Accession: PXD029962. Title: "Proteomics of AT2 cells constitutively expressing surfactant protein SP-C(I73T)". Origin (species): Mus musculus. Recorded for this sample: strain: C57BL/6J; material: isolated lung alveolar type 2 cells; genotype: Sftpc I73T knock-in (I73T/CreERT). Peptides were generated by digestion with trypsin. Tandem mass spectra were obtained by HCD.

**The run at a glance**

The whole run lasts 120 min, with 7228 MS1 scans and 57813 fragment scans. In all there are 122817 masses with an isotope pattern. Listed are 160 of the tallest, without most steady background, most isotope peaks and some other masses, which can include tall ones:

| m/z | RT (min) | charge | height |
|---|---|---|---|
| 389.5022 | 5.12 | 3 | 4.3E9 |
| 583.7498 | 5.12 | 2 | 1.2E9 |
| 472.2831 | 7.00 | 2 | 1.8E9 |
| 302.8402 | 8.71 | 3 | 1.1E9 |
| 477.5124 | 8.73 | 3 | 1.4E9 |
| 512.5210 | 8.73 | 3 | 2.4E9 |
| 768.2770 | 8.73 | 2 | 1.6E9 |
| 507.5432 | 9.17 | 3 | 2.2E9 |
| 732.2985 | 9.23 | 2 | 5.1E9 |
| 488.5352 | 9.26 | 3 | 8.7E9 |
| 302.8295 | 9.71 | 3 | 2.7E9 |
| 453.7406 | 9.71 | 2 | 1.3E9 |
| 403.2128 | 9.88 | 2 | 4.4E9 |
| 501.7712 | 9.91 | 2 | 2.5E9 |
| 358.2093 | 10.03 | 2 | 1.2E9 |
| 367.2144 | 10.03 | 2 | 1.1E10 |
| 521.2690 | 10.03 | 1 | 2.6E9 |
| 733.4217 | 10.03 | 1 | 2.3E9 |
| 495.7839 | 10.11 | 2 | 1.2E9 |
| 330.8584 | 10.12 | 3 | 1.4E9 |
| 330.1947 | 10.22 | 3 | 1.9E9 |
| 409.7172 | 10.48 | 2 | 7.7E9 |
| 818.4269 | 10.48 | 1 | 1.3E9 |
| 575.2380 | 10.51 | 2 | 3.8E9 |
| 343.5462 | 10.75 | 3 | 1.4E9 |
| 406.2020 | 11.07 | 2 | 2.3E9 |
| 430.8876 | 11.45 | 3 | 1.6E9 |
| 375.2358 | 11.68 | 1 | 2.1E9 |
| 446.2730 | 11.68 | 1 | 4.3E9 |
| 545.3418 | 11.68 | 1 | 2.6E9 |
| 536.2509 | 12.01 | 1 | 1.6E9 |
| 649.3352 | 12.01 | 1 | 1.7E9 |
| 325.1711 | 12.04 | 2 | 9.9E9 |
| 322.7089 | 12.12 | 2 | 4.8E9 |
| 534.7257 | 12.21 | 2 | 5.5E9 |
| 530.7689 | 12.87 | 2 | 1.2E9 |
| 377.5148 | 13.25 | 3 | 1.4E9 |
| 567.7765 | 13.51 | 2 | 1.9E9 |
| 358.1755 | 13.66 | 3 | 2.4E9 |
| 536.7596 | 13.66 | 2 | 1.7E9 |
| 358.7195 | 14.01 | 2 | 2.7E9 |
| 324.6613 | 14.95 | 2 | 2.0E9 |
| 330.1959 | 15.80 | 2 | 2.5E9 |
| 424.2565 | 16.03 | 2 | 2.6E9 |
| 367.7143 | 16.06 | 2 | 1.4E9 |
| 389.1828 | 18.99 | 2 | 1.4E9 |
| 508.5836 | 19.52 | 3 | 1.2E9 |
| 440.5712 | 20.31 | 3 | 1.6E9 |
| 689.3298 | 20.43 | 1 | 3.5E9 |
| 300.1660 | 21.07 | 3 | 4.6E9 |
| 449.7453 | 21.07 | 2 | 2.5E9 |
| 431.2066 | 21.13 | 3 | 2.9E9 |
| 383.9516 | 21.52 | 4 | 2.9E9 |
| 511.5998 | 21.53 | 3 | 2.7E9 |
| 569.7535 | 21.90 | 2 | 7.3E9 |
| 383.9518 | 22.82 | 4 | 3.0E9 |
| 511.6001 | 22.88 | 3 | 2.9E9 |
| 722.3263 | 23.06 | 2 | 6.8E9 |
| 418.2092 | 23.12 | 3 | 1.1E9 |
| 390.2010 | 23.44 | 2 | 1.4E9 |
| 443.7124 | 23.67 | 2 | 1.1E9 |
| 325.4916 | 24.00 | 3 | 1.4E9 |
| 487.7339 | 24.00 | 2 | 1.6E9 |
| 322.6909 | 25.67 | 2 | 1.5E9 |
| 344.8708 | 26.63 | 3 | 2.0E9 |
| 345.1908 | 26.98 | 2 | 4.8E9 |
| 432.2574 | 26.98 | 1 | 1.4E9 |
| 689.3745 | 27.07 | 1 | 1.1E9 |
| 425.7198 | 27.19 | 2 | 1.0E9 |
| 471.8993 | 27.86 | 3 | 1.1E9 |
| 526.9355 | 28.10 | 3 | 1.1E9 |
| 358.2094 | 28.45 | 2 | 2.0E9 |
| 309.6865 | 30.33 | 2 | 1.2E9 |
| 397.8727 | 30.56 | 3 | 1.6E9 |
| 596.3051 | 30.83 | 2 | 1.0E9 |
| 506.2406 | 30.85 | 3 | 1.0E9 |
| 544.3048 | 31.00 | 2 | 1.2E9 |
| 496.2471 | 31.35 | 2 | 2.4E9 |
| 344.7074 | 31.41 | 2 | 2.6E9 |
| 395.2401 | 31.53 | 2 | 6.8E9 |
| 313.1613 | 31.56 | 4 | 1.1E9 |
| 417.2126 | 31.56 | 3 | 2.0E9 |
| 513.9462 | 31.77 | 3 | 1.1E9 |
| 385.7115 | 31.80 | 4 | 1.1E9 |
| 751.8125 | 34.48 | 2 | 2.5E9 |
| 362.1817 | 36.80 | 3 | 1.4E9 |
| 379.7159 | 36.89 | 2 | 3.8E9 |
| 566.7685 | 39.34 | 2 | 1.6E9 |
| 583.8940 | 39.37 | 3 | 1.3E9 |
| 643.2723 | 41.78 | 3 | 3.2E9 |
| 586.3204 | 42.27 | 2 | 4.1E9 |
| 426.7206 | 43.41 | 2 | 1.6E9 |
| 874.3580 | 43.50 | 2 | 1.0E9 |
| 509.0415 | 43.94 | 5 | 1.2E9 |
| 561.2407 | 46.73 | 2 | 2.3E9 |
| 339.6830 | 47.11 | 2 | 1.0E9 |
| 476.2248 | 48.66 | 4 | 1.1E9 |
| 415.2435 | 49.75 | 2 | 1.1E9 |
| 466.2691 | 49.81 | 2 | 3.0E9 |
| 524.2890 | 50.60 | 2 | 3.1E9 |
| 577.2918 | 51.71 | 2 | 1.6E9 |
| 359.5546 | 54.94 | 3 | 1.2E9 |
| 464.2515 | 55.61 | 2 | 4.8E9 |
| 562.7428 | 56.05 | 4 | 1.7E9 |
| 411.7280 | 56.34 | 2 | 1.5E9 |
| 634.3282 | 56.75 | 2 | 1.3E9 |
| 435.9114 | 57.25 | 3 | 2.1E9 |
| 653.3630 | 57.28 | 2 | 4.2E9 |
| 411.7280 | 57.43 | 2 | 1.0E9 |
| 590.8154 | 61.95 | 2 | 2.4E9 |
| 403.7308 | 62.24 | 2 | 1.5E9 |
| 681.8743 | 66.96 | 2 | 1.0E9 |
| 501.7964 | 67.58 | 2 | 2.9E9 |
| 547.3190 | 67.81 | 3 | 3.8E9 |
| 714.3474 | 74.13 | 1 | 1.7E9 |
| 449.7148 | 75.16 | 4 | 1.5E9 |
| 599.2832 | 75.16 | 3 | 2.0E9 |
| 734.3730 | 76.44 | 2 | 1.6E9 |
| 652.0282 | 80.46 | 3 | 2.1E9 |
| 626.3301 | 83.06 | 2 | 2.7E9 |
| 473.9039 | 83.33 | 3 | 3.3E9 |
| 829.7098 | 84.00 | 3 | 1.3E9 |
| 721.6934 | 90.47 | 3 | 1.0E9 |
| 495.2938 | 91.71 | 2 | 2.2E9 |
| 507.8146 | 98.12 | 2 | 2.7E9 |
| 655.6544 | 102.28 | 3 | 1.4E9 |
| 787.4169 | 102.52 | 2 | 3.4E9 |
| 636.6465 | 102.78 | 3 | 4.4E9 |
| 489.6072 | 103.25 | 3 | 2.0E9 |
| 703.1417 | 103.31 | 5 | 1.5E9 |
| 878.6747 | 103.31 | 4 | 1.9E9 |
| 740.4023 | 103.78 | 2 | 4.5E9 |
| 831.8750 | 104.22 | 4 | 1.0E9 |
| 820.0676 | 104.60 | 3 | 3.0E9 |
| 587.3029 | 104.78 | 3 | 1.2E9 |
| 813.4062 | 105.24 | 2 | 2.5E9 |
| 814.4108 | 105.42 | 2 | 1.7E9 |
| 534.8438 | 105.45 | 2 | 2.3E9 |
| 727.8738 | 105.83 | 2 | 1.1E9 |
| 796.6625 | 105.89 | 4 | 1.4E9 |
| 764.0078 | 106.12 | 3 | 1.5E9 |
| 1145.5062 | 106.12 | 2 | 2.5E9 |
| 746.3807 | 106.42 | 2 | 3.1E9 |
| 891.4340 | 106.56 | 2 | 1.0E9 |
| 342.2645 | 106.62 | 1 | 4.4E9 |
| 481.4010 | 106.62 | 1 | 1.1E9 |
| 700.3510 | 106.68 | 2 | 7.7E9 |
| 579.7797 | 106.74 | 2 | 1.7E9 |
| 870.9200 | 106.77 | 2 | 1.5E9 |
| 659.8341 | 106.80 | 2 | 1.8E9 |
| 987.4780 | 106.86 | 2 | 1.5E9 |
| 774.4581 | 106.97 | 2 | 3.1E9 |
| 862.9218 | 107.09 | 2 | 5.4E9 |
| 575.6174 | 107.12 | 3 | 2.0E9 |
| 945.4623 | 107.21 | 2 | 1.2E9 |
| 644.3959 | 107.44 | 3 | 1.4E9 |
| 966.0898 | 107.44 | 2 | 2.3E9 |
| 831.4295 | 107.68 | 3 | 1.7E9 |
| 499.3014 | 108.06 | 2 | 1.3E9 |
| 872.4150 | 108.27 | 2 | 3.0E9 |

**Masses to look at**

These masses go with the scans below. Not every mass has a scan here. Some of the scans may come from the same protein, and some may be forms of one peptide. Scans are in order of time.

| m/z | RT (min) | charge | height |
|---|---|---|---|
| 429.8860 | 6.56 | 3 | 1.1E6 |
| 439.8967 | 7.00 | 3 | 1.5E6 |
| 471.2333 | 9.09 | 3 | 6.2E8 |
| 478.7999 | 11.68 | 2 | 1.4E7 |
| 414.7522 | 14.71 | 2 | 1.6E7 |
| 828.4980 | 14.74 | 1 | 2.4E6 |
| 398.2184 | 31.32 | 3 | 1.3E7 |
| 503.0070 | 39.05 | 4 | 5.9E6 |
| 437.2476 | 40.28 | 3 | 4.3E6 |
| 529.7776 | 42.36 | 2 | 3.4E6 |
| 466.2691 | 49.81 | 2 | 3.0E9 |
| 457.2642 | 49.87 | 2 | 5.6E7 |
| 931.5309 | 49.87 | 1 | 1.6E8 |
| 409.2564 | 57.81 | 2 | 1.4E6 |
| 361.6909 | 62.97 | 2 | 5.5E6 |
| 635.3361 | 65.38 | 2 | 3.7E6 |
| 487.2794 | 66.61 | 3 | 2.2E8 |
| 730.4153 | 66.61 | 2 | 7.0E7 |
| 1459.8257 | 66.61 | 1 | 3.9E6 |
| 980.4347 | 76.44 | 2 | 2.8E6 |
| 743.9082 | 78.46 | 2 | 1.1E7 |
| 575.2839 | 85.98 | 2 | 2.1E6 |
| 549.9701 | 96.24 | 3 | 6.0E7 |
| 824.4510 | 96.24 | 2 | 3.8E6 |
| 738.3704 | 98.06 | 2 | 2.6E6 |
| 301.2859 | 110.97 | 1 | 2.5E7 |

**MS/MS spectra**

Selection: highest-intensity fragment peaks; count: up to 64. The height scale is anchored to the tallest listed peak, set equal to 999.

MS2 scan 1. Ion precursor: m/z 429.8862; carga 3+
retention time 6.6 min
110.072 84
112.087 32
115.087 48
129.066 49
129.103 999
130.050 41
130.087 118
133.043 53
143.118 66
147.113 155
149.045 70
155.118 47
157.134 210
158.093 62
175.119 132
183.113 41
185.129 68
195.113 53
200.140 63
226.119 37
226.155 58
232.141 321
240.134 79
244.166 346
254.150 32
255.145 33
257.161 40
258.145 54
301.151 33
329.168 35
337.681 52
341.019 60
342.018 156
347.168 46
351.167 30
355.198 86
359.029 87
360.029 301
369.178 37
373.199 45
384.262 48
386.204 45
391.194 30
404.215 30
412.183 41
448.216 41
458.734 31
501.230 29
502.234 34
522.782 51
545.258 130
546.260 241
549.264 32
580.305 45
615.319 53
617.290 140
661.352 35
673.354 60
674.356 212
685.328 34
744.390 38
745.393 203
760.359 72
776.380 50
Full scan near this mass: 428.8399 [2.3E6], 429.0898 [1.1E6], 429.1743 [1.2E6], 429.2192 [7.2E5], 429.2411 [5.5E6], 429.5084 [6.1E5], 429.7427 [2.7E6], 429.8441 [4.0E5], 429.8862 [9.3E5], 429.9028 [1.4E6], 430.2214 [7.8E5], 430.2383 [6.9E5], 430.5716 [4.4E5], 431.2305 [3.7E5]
Proposed peptide: [Acetyl]-SNKRPNTTDGR
Certainty: 90%
Alternatives: nothing close
Explained peaks: 232.141 [y2+], 175.119 [y1+], 760.359 [y7+], 158.093 [y1-NH3+], 522.782 [y9++], 347.168 [y3+], 448.216 [y4+], 130.050 [b1+], 549.264 [y5+], 112.087 [Imm-R-NH3], 458.734 [y8++]

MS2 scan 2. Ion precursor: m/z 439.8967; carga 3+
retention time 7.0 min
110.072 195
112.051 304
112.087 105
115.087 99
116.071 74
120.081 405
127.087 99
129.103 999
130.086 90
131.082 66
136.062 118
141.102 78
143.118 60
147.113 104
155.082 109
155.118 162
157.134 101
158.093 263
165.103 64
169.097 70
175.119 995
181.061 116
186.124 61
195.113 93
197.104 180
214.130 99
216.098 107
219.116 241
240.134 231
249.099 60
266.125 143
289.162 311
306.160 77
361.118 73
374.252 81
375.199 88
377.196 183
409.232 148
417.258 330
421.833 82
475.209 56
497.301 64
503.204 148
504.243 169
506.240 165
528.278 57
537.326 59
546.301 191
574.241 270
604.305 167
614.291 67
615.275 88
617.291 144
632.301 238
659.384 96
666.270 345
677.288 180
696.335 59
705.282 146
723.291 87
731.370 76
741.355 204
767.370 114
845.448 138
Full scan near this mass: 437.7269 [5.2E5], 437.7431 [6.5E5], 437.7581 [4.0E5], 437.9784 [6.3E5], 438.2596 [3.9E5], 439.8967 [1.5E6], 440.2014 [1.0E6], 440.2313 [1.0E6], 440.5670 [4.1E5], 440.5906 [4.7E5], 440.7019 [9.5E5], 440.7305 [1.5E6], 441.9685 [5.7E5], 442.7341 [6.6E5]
Proposed peptide: SQEKGELEKGGR
Certainty: 99%
Alternatives: nothing close
Explained peaks: 175.119 [y1+], 417.258 [y4+], 289.162 [y3+], 158.093 [y1-NH3+], 546.301 [y5+], 845.448 [y8+], 216.098 [b2+], 112.087 [Imm-R-NH3], 214.130 [y2-H2O+], 659.384 [y6+]

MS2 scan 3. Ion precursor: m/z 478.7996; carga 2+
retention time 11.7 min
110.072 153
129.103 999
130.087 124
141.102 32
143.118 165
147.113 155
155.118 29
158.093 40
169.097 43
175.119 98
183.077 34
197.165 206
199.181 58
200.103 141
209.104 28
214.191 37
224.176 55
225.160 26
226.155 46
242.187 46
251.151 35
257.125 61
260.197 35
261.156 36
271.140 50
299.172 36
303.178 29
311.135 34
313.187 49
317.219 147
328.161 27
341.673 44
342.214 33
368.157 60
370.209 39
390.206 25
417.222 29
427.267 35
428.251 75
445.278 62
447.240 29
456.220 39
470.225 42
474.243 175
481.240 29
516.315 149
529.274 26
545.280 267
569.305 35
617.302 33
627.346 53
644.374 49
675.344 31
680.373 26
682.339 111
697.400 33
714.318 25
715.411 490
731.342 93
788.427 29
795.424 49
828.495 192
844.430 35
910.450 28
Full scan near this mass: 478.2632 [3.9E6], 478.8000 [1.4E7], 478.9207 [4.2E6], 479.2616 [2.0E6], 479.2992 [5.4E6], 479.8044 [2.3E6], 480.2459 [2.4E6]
Proposed peptide: KIAQAQGLK
Certainty: 99%
Alternatives: nothing close
Explained peaks: 129.103 [y1-H2O+], 715.411 [y7+], 828.495 [y8+], 147.113 [y1+], 516.315 [y5+], 317.219 [y3+], 130.087 [y1-NH3+], 428.251 [y4-NH3+], 445.278 [y4+], 257.125 [internal-AQG], 224.176 [b2-H2O+], 627.346 [y6-NH3+], 271.140 [internal-AQA], 313.187 [internal-IAQ], 644.374 [y6+], 242.187 [b2+], 370.209 [internal-AQGL], 214.191 [a2+], 299.172 [internal-QGL], 260.197 [y2+], 427.267 [y4-H2O+], 697.400 [b7+], 328.161 [internal-QAQ], 225.160 [b2-NH3+], 680.373 [b7-NH3+]
Probably mixed in: AVPKEDIHAGGGGAR/3 at m/z 478.92, with 175.119 [y1+], 303.178 [y3+], 417.222 [y5+], 474.243 [y6+], 545.280 [y7+], 682.339 [y8+], 795.424 [y9+], 910.450 [y10+]

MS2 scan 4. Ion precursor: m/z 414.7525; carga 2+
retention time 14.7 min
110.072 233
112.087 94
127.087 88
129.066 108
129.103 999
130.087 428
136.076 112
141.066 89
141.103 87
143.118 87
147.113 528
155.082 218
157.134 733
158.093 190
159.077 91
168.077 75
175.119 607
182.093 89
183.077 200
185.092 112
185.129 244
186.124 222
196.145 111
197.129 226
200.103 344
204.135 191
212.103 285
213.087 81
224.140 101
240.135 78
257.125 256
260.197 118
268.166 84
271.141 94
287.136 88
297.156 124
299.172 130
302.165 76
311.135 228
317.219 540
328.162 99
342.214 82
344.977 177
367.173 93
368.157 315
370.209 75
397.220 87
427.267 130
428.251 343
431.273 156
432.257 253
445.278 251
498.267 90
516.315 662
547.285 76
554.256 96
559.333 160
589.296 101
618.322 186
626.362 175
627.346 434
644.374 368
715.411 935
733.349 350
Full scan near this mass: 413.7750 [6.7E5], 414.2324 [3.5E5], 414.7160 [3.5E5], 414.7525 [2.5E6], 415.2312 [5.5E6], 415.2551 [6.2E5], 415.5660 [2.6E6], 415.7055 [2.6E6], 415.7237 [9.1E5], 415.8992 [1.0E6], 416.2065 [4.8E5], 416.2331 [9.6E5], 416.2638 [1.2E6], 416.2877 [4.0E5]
Compared with scan 3, the neutral mass is about 128.09 Da lighter. The peaks in common include scan 3's y1+, y2+, y3+, y4+, y5+, y6+ and y7+.
Proposed peptide: IAQAQGLK
Certainty: 99%
Alternatives: nothing close
Explained peaks: 129.103 [y1-H2O+], 715.411 [y7+], 157.134 [a2+], 516.315 [y5+], 317.219 [y3+], 147.113 [y1+], 627.346 [y6-NH3+], 130.087 [y1-NH3+], 644.374 [y6+], 428.251 [y4-NH3+], 257.125 [internal-AQG], 445.278 [y4+], 185.129 [b2+], 427.267 [y4-H2O+], 299.172 [internal-QGL], 260.197 [y2+], 328.162 [internal-QAQ], 271.141 [internal-AQA], 370.209 [internal-AQGL]

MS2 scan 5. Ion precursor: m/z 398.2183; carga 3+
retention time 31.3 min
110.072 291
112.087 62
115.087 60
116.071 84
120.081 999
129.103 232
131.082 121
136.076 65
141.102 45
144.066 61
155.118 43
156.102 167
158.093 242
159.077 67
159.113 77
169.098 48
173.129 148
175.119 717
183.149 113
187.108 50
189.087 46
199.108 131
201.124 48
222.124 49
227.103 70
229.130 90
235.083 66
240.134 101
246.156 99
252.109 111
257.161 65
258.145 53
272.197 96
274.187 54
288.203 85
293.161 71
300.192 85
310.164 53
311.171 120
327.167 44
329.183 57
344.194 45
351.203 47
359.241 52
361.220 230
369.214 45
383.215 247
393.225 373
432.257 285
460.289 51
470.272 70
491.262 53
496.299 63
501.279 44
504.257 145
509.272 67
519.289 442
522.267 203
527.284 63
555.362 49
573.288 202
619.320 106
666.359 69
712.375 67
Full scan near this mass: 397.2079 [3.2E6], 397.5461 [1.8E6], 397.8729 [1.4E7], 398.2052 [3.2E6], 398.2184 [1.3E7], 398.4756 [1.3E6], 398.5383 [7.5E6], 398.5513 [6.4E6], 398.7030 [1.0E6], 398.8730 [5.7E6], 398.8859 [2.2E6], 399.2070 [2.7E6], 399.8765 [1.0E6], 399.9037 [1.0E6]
Proposed peptide: EKAPTFSASVR
Certainty: 99%
Alternatives: nothing close
Explained peaks: 120.081 [Imm-F], 175.119 [y1+], 519.289 [y5+], 432.257 [y4+], 158.093 [y1-NH3+], 361.220 [y3+], 199.108 [internal-PT], 131.082 [internal-SA-CO], 311.171 [b3-H2O+], 240.134 [b2-H2O+], 159.113 [internal-SV-CO], 666.359 [y6+], 509.272 [b5-H2O+], 159.077 [internal-SA], 257.161 [y2-NH3+], 527.284 [b5+], 112.087 [Imm-R-NH3], 329.183 [b3+], 274.187 [y2+], 258.145 [b2+], 187.108 [internal-SV], 169.098 [internal-AP], 344.194 [y3-NH3+], 141.102 [internal-AP-CO], 501.279 [y5-H2O+]

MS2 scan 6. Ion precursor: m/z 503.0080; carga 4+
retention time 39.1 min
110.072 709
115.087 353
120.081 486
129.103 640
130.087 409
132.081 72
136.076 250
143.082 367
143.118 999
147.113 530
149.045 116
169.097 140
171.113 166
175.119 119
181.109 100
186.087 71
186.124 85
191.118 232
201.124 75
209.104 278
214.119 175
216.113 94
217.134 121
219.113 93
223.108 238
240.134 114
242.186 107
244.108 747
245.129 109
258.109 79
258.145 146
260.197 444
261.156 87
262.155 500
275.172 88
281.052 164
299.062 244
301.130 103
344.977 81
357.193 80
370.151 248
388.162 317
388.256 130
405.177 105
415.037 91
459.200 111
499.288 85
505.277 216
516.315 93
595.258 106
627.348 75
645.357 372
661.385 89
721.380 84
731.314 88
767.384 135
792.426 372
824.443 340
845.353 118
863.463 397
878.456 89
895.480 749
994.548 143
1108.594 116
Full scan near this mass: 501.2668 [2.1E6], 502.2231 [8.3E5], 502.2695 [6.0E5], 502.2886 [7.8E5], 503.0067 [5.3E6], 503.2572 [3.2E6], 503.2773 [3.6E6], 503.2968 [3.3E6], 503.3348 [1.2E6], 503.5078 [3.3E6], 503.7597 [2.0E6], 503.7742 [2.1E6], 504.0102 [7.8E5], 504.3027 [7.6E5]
Proposed peptide: AVSYHASGQNVAYRPGGFK
Certainty: 99%
Alternatives: nothing close
Explained peaks: 143.118 [a2+], 895.480 [y8+], 110.072 [Imm-H], 129.103 [y1-H2O+], 147.113 [y1+], 120.081 [Imm-F], 130.087 [y1-NH3+], 824.443 [y7+], 388.162 [internal-SYH], 136.076 [Imm-Y], 370.151 [internal-SYH-H2O], 505.277 [y5+], 171.113 [b2+], 258.145 [b3+], 994.548 [y9+], 1108.594 [y10+], 240.134 [b3-H2O+], 459.200 [internal-SYHA], 878.456 [y8-NH3+], 661.385 [y6+]
Probably mixed in: AAAFEQLQK/2 at m/z 503.27, with 143.082 [b2+], 214.119 [b3+], 275.172 [y2+], 388.256 [y3+], 516.315 [y4+], 645.357 [y5+], 792.426 [y6+], 863.463 [y7+]

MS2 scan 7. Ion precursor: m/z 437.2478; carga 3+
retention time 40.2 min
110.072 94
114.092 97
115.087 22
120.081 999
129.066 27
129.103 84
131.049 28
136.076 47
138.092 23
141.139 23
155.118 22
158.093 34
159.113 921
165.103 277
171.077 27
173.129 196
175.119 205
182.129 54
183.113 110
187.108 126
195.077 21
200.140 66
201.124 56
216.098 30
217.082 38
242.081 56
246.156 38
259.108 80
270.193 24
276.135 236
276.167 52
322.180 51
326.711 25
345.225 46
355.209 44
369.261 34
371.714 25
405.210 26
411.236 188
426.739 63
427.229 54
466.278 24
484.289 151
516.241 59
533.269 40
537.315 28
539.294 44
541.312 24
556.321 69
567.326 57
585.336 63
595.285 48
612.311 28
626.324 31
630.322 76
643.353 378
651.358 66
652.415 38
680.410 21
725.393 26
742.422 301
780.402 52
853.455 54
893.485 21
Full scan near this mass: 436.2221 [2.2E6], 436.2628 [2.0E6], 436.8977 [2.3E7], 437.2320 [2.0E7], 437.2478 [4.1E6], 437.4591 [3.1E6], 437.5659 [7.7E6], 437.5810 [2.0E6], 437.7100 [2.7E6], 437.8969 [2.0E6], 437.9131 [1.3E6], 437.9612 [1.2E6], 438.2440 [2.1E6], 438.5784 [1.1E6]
Proposed peptide: unassigned

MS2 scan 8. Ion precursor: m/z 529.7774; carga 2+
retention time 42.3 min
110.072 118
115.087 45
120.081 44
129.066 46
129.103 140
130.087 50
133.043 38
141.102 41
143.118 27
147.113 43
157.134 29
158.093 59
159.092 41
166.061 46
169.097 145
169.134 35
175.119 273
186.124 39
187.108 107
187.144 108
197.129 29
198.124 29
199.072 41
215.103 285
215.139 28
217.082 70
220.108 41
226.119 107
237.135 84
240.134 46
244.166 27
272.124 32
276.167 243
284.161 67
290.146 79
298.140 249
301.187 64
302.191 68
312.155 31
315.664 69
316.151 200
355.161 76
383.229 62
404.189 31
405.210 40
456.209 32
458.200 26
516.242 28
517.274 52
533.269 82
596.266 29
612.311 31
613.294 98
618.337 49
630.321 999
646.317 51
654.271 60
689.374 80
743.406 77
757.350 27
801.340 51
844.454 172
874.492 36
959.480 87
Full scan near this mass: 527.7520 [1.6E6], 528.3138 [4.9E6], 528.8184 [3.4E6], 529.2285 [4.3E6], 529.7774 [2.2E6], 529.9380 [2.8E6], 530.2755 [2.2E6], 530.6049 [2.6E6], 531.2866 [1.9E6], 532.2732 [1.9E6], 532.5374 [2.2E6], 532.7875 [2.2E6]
Proposed peptide: VDTLPQETR
Certainty: 99%
Alternatives: nothing close
Explained peaks: 630.321 [y5+], 215.103 [b2+], 175.119 [y1+], 298.140 [b3-H2O+], 276.167 [y2+], 316.151 [b3+], 844.454 [y7+], 187.144 [internal-TL-CO], 226.119 [internal-PQ], 187.108 [a2+], 613.294 [y5-NH3+], 959.480 [y8+], 533.269 [y4+], 743.406 [y6+], 355.161 [internal-PQE], 217.082 [internal-DT], 315.664 [y5++], 158.093 [y1-NH3+], 199.072 [internal-DT-H2O], 405.210 [y3+], 456.209 [internal-PQET], 612.311 [y5-H2O+], 198.124 [internal-PQ-CO], 197.129 [internal-TL-H2O], 516.242 [y4-NH3+], 215.139 [internal-TL]

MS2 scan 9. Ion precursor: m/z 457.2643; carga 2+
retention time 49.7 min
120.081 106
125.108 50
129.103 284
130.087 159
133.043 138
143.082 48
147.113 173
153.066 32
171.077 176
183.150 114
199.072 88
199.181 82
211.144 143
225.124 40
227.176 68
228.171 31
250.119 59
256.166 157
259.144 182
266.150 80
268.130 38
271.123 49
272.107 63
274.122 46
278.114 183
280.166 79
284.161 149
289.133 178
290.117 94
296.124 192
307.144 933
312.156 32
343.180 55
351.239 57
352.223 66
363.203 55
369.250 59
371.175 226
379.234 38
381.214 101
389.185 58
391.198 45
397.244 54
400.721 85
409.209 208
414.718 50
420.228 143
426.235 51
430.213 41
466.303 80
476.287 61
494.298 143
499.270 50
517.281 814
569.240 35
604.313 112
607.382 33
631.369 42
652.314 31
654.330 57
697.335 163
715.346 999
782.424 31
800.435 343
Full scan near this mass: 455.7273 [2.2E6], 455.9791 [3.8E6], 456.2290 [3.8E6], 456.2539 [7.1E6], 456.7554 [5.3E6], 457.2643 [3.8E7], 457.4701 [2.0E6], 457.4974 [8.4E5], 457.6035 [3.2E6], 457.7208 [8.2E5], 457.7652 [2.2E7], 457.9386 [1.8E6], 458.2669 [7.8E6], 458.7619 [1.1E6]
Proposed peptide: ILT[Dehydrated]SPLC[Carbamidomethyl]K
Certainty: 90%
Alternatives: nothing close
Explained peaks: 307.144 [y2+], 517.281 [y4+], 800.435 [y7+], 129.103 [y1-H2O+], 371.175 [internal-PLC[Carbamidomethyl]], 259.144 [y4++], 289.133 [y2-H2O+], 171.077 [internal-T[Dehydrated]S], 147.113 [y1+], 130.087 [y1-NH3+], 284.161 [internal-LT[Dehydrated]S], 420.228 [y3+], 494.298 [b5+], 211.144 [internal-PL], 133.043 [Imm-C(cam)], 183.150 [internal-PL-CO], 604.313 [y5+], 381.214 [internal-LT[Dehydrated]SP], 290.117 [y2-NH3+], 400.721 [y7++], 199.181 [a2+], 266.150 [internal-LT[Dehydrated]S-H2O], 466.303 [a5+], 227.176 [b2+], 476.287 [b5-H2O+], 250.119 [internal-T[Dehydrated]SP-H2O], 369.250 [a4+], 397.244 [b4+], 499.270 [y4-H2O+], 143.082 [internal-T[Dehydrated]S-CO], 274.122 [internal-LC[Carbamidomethyl]], 379.234 [b4-H2O+], 268.130 [internal-T[Dehydrated]SP], 607.382 [b6+], 153.066 [internal-T[Dehydrated]S-H2O], 782.424 [y7-H2O+]

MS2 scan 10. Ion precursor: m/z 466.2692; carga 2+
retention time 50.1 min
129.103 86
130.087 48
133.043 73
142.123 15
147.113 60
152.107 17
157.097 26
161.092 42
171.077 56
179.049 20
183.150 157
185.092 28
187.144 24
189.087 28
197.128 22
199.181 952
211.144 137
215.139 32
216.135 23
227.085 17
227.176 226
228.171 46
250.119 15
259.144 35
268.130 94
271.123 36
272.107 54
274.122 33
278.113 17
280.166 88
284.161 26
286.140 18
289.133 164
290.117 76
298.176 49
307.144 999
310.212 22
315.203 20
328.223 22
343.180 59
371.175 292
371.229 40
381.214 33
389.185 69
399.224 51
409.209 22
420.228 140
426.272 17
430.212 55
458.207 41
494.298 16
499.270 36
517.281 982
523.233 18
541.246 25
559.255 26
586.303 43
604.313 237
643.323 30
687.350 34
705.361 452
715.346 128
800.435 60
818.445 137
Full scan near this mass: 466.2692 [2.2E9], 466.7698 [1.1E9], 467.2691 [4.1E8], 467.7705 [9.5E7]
Compared with scan 9, this peptide measures about 18.01 Da heavier. Shared peaks include that scan's b2+, y1+, y2+, y3+, y4+, y4++ and y5+. Moved by the same mass: that scan's y7+ to 818.445.
Proposed peptide: ILTSPLC[Carbamidomethyl]K
Certainty: 99%
Alternatives: nothing close
Explained peaks: 307.144 [y2+], 517.281 [y4+], 199.181 [a2+], 705.361 [y6+], 371.175 [internal-PLC[Carbamidomethyl]], 604.313 [y5+], 227.176 [b2+], 289.133 [y2-H2O+], 183.150 [internal-PL-CO], 420.228 [y3+], 818.445 [y7+], 211.144 [internal-PL], 268.130 [internal-TSP-H2O], 280.166 [internal-SPL-H2O], 129.103 [y1-H2O+], 290.117 [y2-NH3+], 133.043 [Imm-C(cam)], 800.435 [y7-H2O+], 147.113 [y1+], 171.077 [internal-TS-H2O], 399.224 [internal-LTSP], 298.176 [internal-SPL], 130.087 [y1-NH3+], 586.303 [y5-H2O+], 161.092 [internal-TS-CO], 458.207 [internal-SPLC[Carbamidomethyl]], 499.270 [y4-H2O+], 259.144 [y4++], 687.350 [y6-H2O+], 274.122 [internal-LC[Carbamidomethyl]], 215.139 [internal-LT], 189.087 [internal-TS], 185.092 [internal-SP], 157.097 [internal-SP-CO], 187.144 [internal-LT-CO], 328.223 [b3+], 310.212 [b3-H2O+], 197.128 [internal-LT-H2O], 286.140 [internal-TSP], 494.298 [b5-H2O+]

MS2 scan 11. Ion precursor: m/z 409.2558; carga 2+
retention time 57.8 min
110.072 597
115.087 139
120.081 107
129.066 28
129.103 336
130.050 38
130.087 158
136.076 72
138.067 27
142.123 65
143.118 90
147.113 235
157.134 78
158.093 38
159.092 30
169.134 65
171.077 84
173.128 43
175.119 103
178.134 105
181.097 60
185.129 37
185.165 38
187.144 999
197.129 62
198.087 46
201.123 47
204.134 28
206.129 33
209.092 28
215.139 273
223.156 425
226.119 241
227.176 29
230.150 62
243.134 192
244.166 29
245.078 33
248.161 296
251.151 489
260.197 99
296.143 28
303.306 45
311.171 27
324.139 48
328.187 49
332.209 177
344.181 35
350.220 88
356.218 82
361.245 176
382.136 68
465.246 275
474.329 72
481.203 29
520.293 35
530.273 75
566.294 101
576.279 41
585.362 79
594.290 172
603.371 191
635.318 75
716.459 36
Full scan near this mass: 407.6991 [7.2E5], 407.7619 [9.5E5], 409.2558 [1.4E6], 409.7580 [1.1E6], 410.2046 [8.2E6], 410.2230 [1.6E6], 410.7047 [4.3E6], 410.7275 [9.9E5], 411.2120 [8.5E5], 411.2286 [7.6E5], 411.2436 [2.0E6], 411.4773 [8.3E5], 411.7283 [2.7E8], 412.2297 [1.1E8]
Proposed peptide: TLEILTK
Certainty: 98%
Alternatives: nothing close
Explained peaks: 187.144 [a2+], 129.103 [y1-H2O+], 248.161 [y2+], 215.139 [b2+], 147.113 [y1+], 603.371 [y5+], 361.245 [y3+], 130.087 [y1-NH3+], 350.220 [y6-NH3++], 356.218 [internal-LEI], 585.362 [y5-H2O+], 474.329 [y4+], 230.150 [y2-H2O+], 197.129 [b2-H2O+], 716.459 [y6+], 344.181 [b3+]

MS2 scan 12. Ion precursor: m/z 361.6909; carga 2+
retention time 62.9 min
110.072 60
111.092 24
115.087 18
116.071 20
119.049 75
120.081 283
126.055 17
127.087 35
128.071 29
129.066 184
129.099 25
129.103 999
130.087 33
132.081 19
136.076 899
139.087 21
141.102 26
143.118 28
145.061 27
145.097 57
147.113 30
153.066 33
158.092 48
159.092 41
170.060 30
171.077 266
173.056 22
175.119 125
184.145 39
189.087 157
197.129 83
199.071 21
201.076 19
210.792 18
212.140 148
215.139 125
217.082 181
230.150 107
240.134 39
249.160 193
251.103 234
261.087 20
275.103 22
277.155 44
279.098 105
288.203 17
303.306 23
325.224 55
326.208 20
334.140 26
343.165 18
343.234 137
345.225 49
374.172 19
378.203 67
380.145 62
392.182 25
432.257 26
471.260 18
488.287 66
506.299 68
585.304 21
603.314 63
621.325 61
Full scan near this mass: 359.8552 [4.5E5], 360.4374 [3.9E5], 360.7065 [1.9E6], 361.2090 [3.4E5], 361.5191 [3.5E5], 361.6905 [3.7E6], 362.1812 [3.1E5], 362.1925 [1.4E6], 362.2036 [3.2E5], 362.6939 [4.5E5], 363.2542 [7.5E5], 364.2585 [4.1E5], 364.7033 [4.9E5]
Proposed peptide: unassigned

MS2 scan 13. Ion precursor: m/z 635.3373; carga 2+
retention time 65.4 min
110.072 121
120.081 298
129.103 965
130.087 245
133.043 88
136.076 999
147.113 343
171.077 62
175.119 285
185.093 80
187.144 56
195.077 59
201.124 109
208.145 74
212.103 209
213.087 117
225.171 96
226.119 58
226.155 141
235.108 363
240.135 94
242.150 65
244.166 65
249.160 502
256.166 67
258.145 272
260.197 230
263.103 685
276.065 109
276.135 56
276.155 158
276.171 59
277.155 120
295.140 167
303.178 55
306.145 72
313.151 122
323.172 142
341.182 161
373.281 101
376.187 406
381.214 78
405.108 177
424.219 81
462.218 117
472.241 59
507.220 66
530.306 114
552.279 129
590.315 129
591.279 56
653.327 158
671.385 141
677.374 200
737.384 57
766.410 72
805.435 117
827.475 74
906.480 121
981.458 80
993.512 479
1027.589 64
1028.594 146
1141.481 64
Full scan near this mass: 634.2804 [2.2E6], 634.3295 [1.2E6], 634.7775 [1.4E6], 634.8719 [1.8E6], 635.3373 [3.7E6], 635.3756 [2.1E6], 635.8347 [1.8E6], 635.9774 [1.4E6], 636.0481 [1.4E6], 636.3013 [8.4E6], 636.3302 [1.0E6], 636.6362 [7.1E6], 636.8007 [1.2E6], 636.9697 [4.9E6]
Proposed peptide: LYSTQFNLQR
Certainty: 99%
Alternatives: nothing close
Explained peaks: 136.076 [Imm-Y], 249.160 [a2+], 993.512 [y8+], 120.081 [Imm-F], 175.119 [y1+], 677.374 [y5+], 906.480 [y7+], 277.155 [b2+], 805.435 [y6+], 530.306 [y4+], 303.178 [y2+]

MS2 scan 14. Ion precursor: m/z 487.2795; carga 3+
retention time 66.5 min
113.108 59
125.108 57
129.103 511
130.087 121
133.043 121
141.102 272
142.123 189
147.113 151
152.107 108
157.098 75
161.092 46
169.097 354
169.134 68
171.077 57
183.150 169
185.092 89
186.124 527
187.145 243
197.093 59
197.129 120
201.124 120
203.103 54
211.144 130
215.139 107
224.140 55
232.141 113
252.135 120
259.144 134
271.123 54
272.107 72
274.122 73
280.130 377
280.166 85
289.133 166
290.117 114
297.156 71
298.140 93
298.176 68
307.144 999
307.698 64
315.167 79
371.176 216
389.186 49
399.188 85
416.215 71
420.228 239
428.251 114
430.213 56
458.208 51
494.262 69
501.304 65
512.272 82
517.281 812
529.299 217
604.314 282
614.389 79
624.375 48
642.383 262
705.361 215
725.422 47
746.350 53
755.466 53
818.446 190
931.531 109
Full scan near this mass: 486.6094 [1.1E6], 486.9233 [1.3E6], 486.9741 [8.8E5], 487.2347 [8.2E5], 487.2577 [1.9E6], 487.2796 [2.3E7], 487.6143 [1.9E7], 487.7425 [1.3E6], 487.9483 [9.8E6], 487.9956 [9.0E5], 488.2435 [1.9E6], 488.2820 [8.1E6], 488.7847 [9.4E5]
Compared with scan 10, the neutral mass is about 528.29 Da heavier. Recurring here: that scan's y1+, y2+, y3+, y4+, y4++, y5+, y6+ and y7+. Moved by the same mass: scan 10's b2+ to 755.466 (b6+ here).
Proposed peptide: LTEK[Carbamidomethyl]ILTSPLC[Carbamidomethyl]K
Certainty: 65%
Alternatives: LTE[Carbamidomethyl]KILTSPLC[Carbamidomethyl]K, probability 10%
The fragments leave the site open.
Explained peaks under the best match: 307.144 [y2+], 517.281 [y4+], 129.103 [y1-H2O+], 604.314 [y5+], 642.383 [b5+], 187.145 [a2+], 420.228 [y3+], 529.299 [b4+], 371.176 [internal-PLC[Carbamidomethyl]], 705.361 [y6+], 818.446 [y7+], 183.150 [internal-PL-CO], 289.133 [y2-H2O+], 147.113 [y1+], 259.144 [y4++], 211.144 [internal-PL], 130.087 [y1-NH3+], 133.043 [Imm-C(cam)], 197.129 [b2-H2O+], 428.251 [internal-EK[Carbamidomethyl]I], 290.117 [y2-NH3+], 931.531 [y8+], 215.139 [b2+], 185.092 [internal-SP], 280.166 [internal-SPL-H2O], 512.272 [b4-NH3+], 614.389 [a5+], 315.167 [internal-EK[Carbamidomethyl]], 157.098 [internal-SP-CO], 274.122 [internal-LC[Carbamidomethyl]], 416.215 [internal-TEK[Carbamidomethyl]], 297.156 [internal-EK[Carbamidomethyl]-H2O], 298.176 [internal-SPL], 501.304 [a4+], 755.466 [b6+], 458.208 [internal-SPLC[Carbamidomethyl]], 624.375 [b5-H2O+]

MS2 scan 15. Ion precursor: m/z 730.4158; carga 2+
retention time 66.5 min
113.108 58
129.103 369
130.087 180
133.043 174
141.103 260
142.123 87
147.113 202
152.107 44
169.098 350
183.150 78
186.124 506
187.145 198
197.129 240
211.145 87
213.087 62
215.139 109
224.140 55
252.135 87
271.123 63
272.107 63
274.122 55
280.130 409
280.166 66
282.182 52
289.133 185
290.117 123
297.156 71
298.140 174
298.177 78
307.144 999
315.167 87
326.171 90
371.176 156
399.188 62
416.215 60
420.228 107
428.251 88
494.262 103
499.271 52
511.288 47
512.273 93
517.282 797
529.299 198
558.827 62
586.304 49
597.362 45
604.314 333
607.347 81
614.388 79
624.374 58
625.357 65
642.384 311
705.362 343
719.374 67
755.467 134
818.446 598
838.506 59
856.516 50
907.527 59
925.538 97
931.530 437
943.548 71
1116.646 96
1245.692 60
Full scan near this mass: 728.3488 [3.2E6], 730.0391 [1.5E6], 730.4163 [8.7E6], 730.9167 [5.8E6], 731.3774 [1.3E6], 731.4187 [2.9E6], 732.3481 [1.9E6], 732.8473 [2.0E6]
Compared with scan 10, this peptide measures about 528.29 Da heavier. Recurring here: that scan's y1+, y2+, y3+, y4+, y5+, y6+ and y7+. Moved by the same mass: that scan's b2+ to 755.467 (b6+ here), b3+ to 856.516 (b7+ here).
Proposed peptide: LTEK[Carbamidomethyl]ILTSPLC[Carbamidomethyl]K
Certainty: 90%
Alternatives: nothing close
Explained peaks: 307.144 [y2+], 517.282 [y4+], 818.446 [y7+], 931.530 [y8+], 129.103 [y1-H2O+], 705.362 [y6+], 604.314 [y5+], 642.384 [b5+], 197.129 [b2-H2O+], 147.113 [y1+], 187.145 [a2+], 529.299 [b4+], 289.133 [y2-H2O+], 130.087 [y1-NH3+], 133.043 [Imm-C(cam)], 371.176 [internal-PLC[Carbamidomethyl]], 755.467 [b6+], 290.117 [y2-NH3+], 215.139 [b2+], 420.228 [y3+], 925.538 [b8-H2O+], 1116.646 [y9+], 512.273 [b4-NH3+], 326.171 [b3-H2O+], 428.251 [internal-EK[Carbamidomethyl]I], 211.145 [internal-PL], 315.167 [internal-EK[Carbamidomethyl]], 614.388 [a5+], 183.150 [internal-PL-CO], 298.177 [internal-SPL], 943.548 [b8+], 297.156 [internal-EK[Carbamidomethyl]-H2O], 280.166 [internal-SPL-H2O], 625.357 [b5-NH3+], 558.827 [y9++], 1245.692 [y10+], 416.215 [internal-TEK[Carbamidomethyl]], 838.506 [b7-H2O+], 624.374 [b5-H2O+], 274.122 [internal-LC[Carbamidomethyl]], 499.271 [y4-H2O+], 856.516 [b7+], 586.304 [y5-H2O+], 511.288 [b4-H2O+]

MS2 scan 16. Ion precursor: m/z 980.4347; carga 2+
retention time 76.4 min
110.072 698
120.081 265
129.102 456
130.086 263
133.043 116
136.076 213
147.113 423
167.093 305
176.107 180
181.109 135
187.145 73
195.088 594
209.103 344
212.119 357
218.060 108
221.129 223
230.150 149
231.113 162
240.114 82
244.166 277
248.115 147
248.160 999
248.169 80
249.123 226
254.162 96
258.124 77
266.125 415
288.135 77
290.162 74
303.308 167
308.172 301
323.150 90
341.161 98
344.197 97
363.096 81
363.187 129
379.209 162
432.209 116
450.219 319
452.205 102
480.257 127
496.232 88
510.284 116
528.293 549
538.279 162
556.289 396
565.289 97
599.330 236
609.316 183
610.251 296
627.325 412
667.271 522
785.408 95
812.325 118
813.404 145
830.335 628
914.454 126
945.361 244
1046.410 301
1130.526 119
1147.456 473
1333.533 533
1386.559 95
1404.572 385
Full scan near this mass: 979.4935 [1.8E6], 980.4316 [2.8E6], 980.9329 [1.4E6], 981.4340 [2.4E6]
Proposed peptide: FTIGHAWTTDYGC[Carbamidomethyl]SDTK
Certainty: 99%
Alternatives: nothing close
Explained peaks: 248.160 [y2+], 110.072 [Imm-H], 830.335 [y7+], 195.088 [internal-GH], 528.293 [a5+], 1333.533 [y11+], 667.271 [y6+], 1147.456 [y10+], 129.102 [y1-H2O+], 147.113 [y1+], 266.125 [internal-GHA], 627.325 [b6+], 556.289 [b5+], 1404.572 [y12+], 209.103 [internal-HA], 450.219 [y4+], 167.093 [internal-GH-CO], 1046.410 [y9+], 308.172 [internal-IGH], 610.251 [y5+], 120.081 [Imm-F], 130.086 [y1-NH3+], 945.361 [y8+], 599.330 [a6+], 249.123 [b2+], 221.129 [a2+], 136.076 [Imm-Y], 609.316 [b6-H2O+], 538.279 [b5-H2O+], 231.113 [b2-H2O+], 379.209 [internal-IGHA], 230.150 [y2-H2O+], 813.404 [b7+], 181.109 [internal-HA-CO], 363.187 [y3+], 914.454 [b8+], 1130.526 [b10+], 812.325 [y7-H2O+], 432.209 [y4-H2O+], 133.043 [Imm-C(cam)], 218.060 [internal-GC[Carbamidomethyl]], 452.205 [internal-GHAW], 344.197 [b3-H2O+], 1386.559 [y12-H2O+], 785.408 [a7+], 496.232 [internal-HAWT], 363.096 [internal-C[Carbamidomethyl]SD], 288.135 [internal-WT], 258.124 [internal-AW]

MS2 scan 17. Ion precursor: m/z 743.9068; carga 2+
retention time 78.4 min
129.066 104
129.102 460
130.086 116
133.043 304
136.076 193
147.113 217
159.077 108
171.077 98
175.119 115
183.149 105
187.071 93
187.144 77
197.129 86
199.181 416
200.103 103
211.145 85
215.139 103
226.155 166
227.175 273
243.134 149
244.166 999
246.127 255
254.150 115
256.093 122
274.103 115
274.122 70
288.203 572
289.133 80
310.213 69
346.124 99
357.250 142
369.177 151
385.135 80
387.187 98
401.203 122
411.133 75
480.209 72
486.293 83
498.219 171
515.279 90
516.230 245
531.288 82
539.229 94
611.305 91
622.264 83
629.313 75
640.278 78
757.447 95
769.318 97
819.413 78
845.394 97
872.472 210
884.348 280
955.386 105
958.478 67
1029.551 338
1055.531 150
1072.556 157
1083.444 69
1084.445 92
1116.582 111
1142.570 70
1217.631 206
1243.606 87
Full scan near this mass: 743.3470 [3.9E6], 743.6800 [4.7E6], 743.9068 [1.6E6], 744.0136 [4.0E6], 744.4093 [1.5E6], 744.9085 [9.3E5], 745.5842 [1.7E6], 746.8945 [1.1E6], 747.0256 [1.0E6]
Proposed peptide: unassigned

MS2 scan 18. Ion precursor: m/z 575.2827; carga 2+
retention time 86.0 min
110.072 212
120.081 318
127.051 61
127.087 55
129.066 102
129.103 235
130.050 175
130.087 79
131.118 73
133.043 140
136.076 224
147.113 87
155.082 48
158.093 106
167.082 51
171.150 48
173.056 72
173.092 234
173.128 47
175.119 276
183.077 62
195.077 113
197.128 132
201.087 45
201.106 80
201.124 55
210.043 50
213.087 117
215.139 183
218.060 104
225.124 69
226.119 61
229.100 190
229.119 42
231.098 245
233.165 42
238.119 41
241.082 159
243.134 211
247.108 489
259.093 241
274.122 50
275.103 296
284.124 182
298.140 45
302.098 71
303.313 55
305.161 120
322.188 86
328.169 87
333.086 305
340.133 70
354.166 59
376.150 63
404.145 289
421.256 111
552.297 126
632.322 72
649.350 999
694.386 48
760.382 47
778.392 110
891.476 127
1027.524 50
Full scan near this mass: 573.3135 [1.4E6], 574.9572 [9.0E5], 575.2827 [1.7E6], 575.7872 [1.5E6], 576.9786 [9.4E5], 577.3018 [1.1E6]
Proposed peptide: EELEPMVFR
Certainty: 90%
Alternatives: nothing close
Explained peaks: 649.350 [y5+], 120.081 [Imm-F], 175.119 [y1+], 231.098 [a2+], 259.093 [b2+], 241.082 [b2-H2O+], 891.476 [y7+], 552.297 [y4+], 305.161 [y2-NH3+], 421.256 [y3+], 778.392 [y6+], 158.093 [y1-NH3+], 328.169 [internal-PMV], 322.188 [y2+], 632.322 [y5-NH3+], 354.166 [b3-H2O+], 760.382 [y6-H2O+]

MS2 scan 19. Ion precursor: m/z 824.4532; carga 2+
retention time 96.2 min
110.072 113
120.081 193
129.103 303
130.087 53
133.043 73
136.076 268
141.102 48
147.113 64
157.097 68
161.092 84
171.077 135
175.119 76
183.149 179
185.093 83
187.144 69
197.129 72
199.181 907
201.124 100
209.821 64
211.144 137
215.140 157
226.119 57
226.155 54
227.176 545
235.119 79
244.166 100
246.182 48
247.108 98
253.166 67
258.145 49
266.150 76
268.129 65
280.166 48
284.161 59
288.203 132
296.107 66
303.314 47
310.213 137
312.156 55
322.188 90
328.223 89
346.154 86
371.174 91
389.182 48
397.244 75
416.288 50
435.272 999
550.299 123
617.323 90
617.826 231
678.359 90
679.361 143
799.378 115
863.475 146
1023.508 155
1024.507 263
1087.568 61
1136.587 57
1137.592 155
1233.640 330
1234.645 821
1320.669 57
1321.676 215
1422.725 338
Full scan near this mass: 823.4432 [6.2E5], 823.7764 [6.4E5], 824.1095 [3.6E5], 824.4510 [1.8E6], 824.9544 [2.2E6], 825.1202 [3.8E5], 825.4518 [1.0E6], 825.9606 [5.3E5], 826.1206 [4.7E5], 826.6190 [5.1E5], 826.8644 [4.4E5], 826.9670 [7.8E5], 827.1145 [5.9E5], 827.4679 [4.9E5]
Compared with scan 10, the neutral mass is about 716.37 Da heavier. Shared peaks include scan 10's b2+ and b3+. Shifted by that mass, divided by the ion's charge: scan 10's y1+ to 863.475 (y6+ here), y2+ to 1023.508 (y7+ here), y3+ to 1136.587 (y8+ here), y4+ to 1233.640 (y9+ here), y4++ to 617.323 (y9++ here).
Proposed peptide: ILTSPLC[Carbamidomethyl]K[Carbamidomethyl]QDLRF
Certainty: 90%
Alternatives: nothing close
Explained peaks: 435.272 [y3+], 199.181 [a2+], 227.176 [b2+], 1233.640 [y9+], 120.081 [Imm-F], 183.149 [internal-PL-CO], 215.140 [internal-LT], 1023.508 [y7+], 863.475 [y6+], 211.144 [internal-PL], 310.213 [b3-H2O+], 550.299 [y4+], 799.378 [internal-PLC[Carbamidomethyl]K[Carbamidomethyl]QD], 371.174 [internal-PLC[Carbamidomethyl]], 322.188 [y2+], 617.323 [y9++], 678.359 [y5+], 328.223 [b3+], 346.154 [internal-C[Carbamidomethyl]K[Carbamidomethyl]], 185.093 [internal-SP], 397.244 [b4-H2O+], 133.043 [Imm-C(cam)], 197.129 [internal-LT-H2O], 187.144 [internal-LT-CO], 157.097 [internal-SP-CO], 1136.587 [y8+], 1320.669 [y10+]

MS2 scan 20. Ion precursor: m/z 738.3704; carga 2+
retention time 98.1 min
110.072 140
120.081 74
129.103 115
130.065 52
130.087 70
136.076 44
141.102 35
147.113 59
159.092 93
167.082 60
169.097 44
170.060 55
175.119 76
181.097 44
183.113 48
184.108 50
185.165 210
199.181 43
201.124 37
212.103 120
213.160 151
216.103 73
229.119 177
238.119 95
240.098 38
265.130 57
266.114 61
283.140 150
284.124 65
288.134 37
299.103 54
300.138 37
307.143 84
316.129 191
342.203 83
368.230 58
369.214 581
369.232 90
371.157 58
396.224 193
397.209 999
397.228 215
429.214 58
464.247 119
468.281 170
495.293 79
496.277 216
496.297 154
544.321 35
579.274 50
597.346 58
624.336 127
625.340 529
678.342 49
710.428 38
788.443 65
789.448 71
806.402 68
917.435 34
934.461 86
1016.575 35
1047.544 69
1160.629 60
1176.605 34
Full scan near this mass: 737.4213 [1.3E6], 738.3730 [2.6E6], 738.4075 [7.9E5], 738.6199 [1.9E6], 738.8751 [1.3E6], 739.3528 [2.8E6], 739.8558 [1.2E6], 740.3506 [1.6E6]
Proposed peptide: no reliable match

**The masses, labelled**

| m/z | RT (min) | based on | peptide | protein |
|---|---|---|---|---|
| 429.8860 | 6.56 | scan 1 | [Acetyl]-SNKRPNTTDGR | Dcaf8 |
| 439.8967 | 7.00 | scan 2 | SQEKGELEKGGR | Acin1 |
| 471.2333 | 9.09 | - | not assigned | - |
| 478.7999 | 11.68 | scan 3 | KIAQAQGLK | Hint2 |
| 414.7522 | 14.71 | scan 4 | IAQAQGLK | Hint2 |
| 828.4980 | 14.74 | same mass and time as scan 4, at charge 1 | IAQAQGLK | Hint2 |
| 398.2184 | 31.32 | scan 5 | EKAPTFSASVR | Acin1 |
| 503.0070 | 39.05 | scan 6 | AVSYHASGQNVAYRPGGFK | Cldn18 |
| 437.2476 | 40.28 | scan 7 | not assigned | - |
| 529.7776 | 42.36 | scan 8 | VDTLPQETR | Scgb1a1 |
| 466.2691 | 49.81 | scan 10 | ILTSPLC[Carbamidomethyl]K | Scgb1a1 |
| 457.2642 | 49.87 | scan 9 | ILT[Dehydrated]SPLC[Carbamidomethyl]K | Scgb1a1 |
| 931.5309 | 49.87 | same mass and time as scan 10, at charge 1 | ILTSPLC[Carbamidomethyl]K | Scgb1a1 |
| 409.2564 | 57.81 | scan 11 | TLEILTK | Rbm26 (or a close relative) |
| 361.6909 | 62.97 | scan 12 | not assigned | - |
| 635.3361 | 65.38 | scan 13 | LYSTQFNLQR | Fmo1 |
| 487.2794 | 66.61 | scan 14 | LTEK[Carbamidomethyl]ILTSPLC[Carbamidomethyl]K (uncertain) | Scgb1a1, if the peptide is right |
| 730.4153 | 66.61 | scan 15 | LTEK[Carbamidomethyl]ILTSPLC[Carbamidomethyl]K | Scgb1a1 |
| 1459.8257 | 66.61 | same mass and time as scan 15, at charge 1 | LTEK[Carbamidomethyl]ILTSPLC[Carbamidomethyl]K | Scgb1a1 |
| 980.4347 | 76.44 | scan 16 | FTIGHAWTTDYGC[Carbamidomethyl]SDTK | Prep |
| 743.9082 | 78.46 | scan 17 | not assigned | - |
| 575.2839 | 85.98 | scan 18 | EELEPMVFR | Prep |
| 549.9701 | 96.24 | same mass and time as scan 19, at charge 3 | ILTSPLC[Carbamidomethyl]K[Carbamidomethyl]QDLRF | Scgb1a1 |
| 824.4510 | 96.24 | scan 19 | ILTSPLC[Carbamidomethyl]K[Carbamidomethyl]QDLRF | Scgb1a1 |
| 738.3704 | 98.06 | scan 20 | not assigned | - |
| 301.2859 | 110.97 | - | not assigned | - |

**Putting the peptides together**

- Scans 2 and 5: 2 peptides of Apoptotic chromatin condensation inducer in the nucleus (Acin1, Q9JIX8). These scans cover residues 332-343 and 695-705 of its 1338 residues.
- Scans 3 and 4: 2 peptides of Adenosine 5'-monophosphoramidase HINT2 (Hint2, Q9D0S9). These scans cover residues 120-128 of its 163 residues.
- Scans 8, 9, 10, 15 and 19: 4 peptides of Uteroglobin (Scgb1a1, Q06318). These scans cover residues 66-74 and 80-96 of its 96 residues. Scan 14 may belong here too.
- Scans 16 and 18: 2 peptides of Prolyl endopeptidase (Prep, Q9QUR6). These scans cover residues 415-423 and 589-605 of its 710 residues.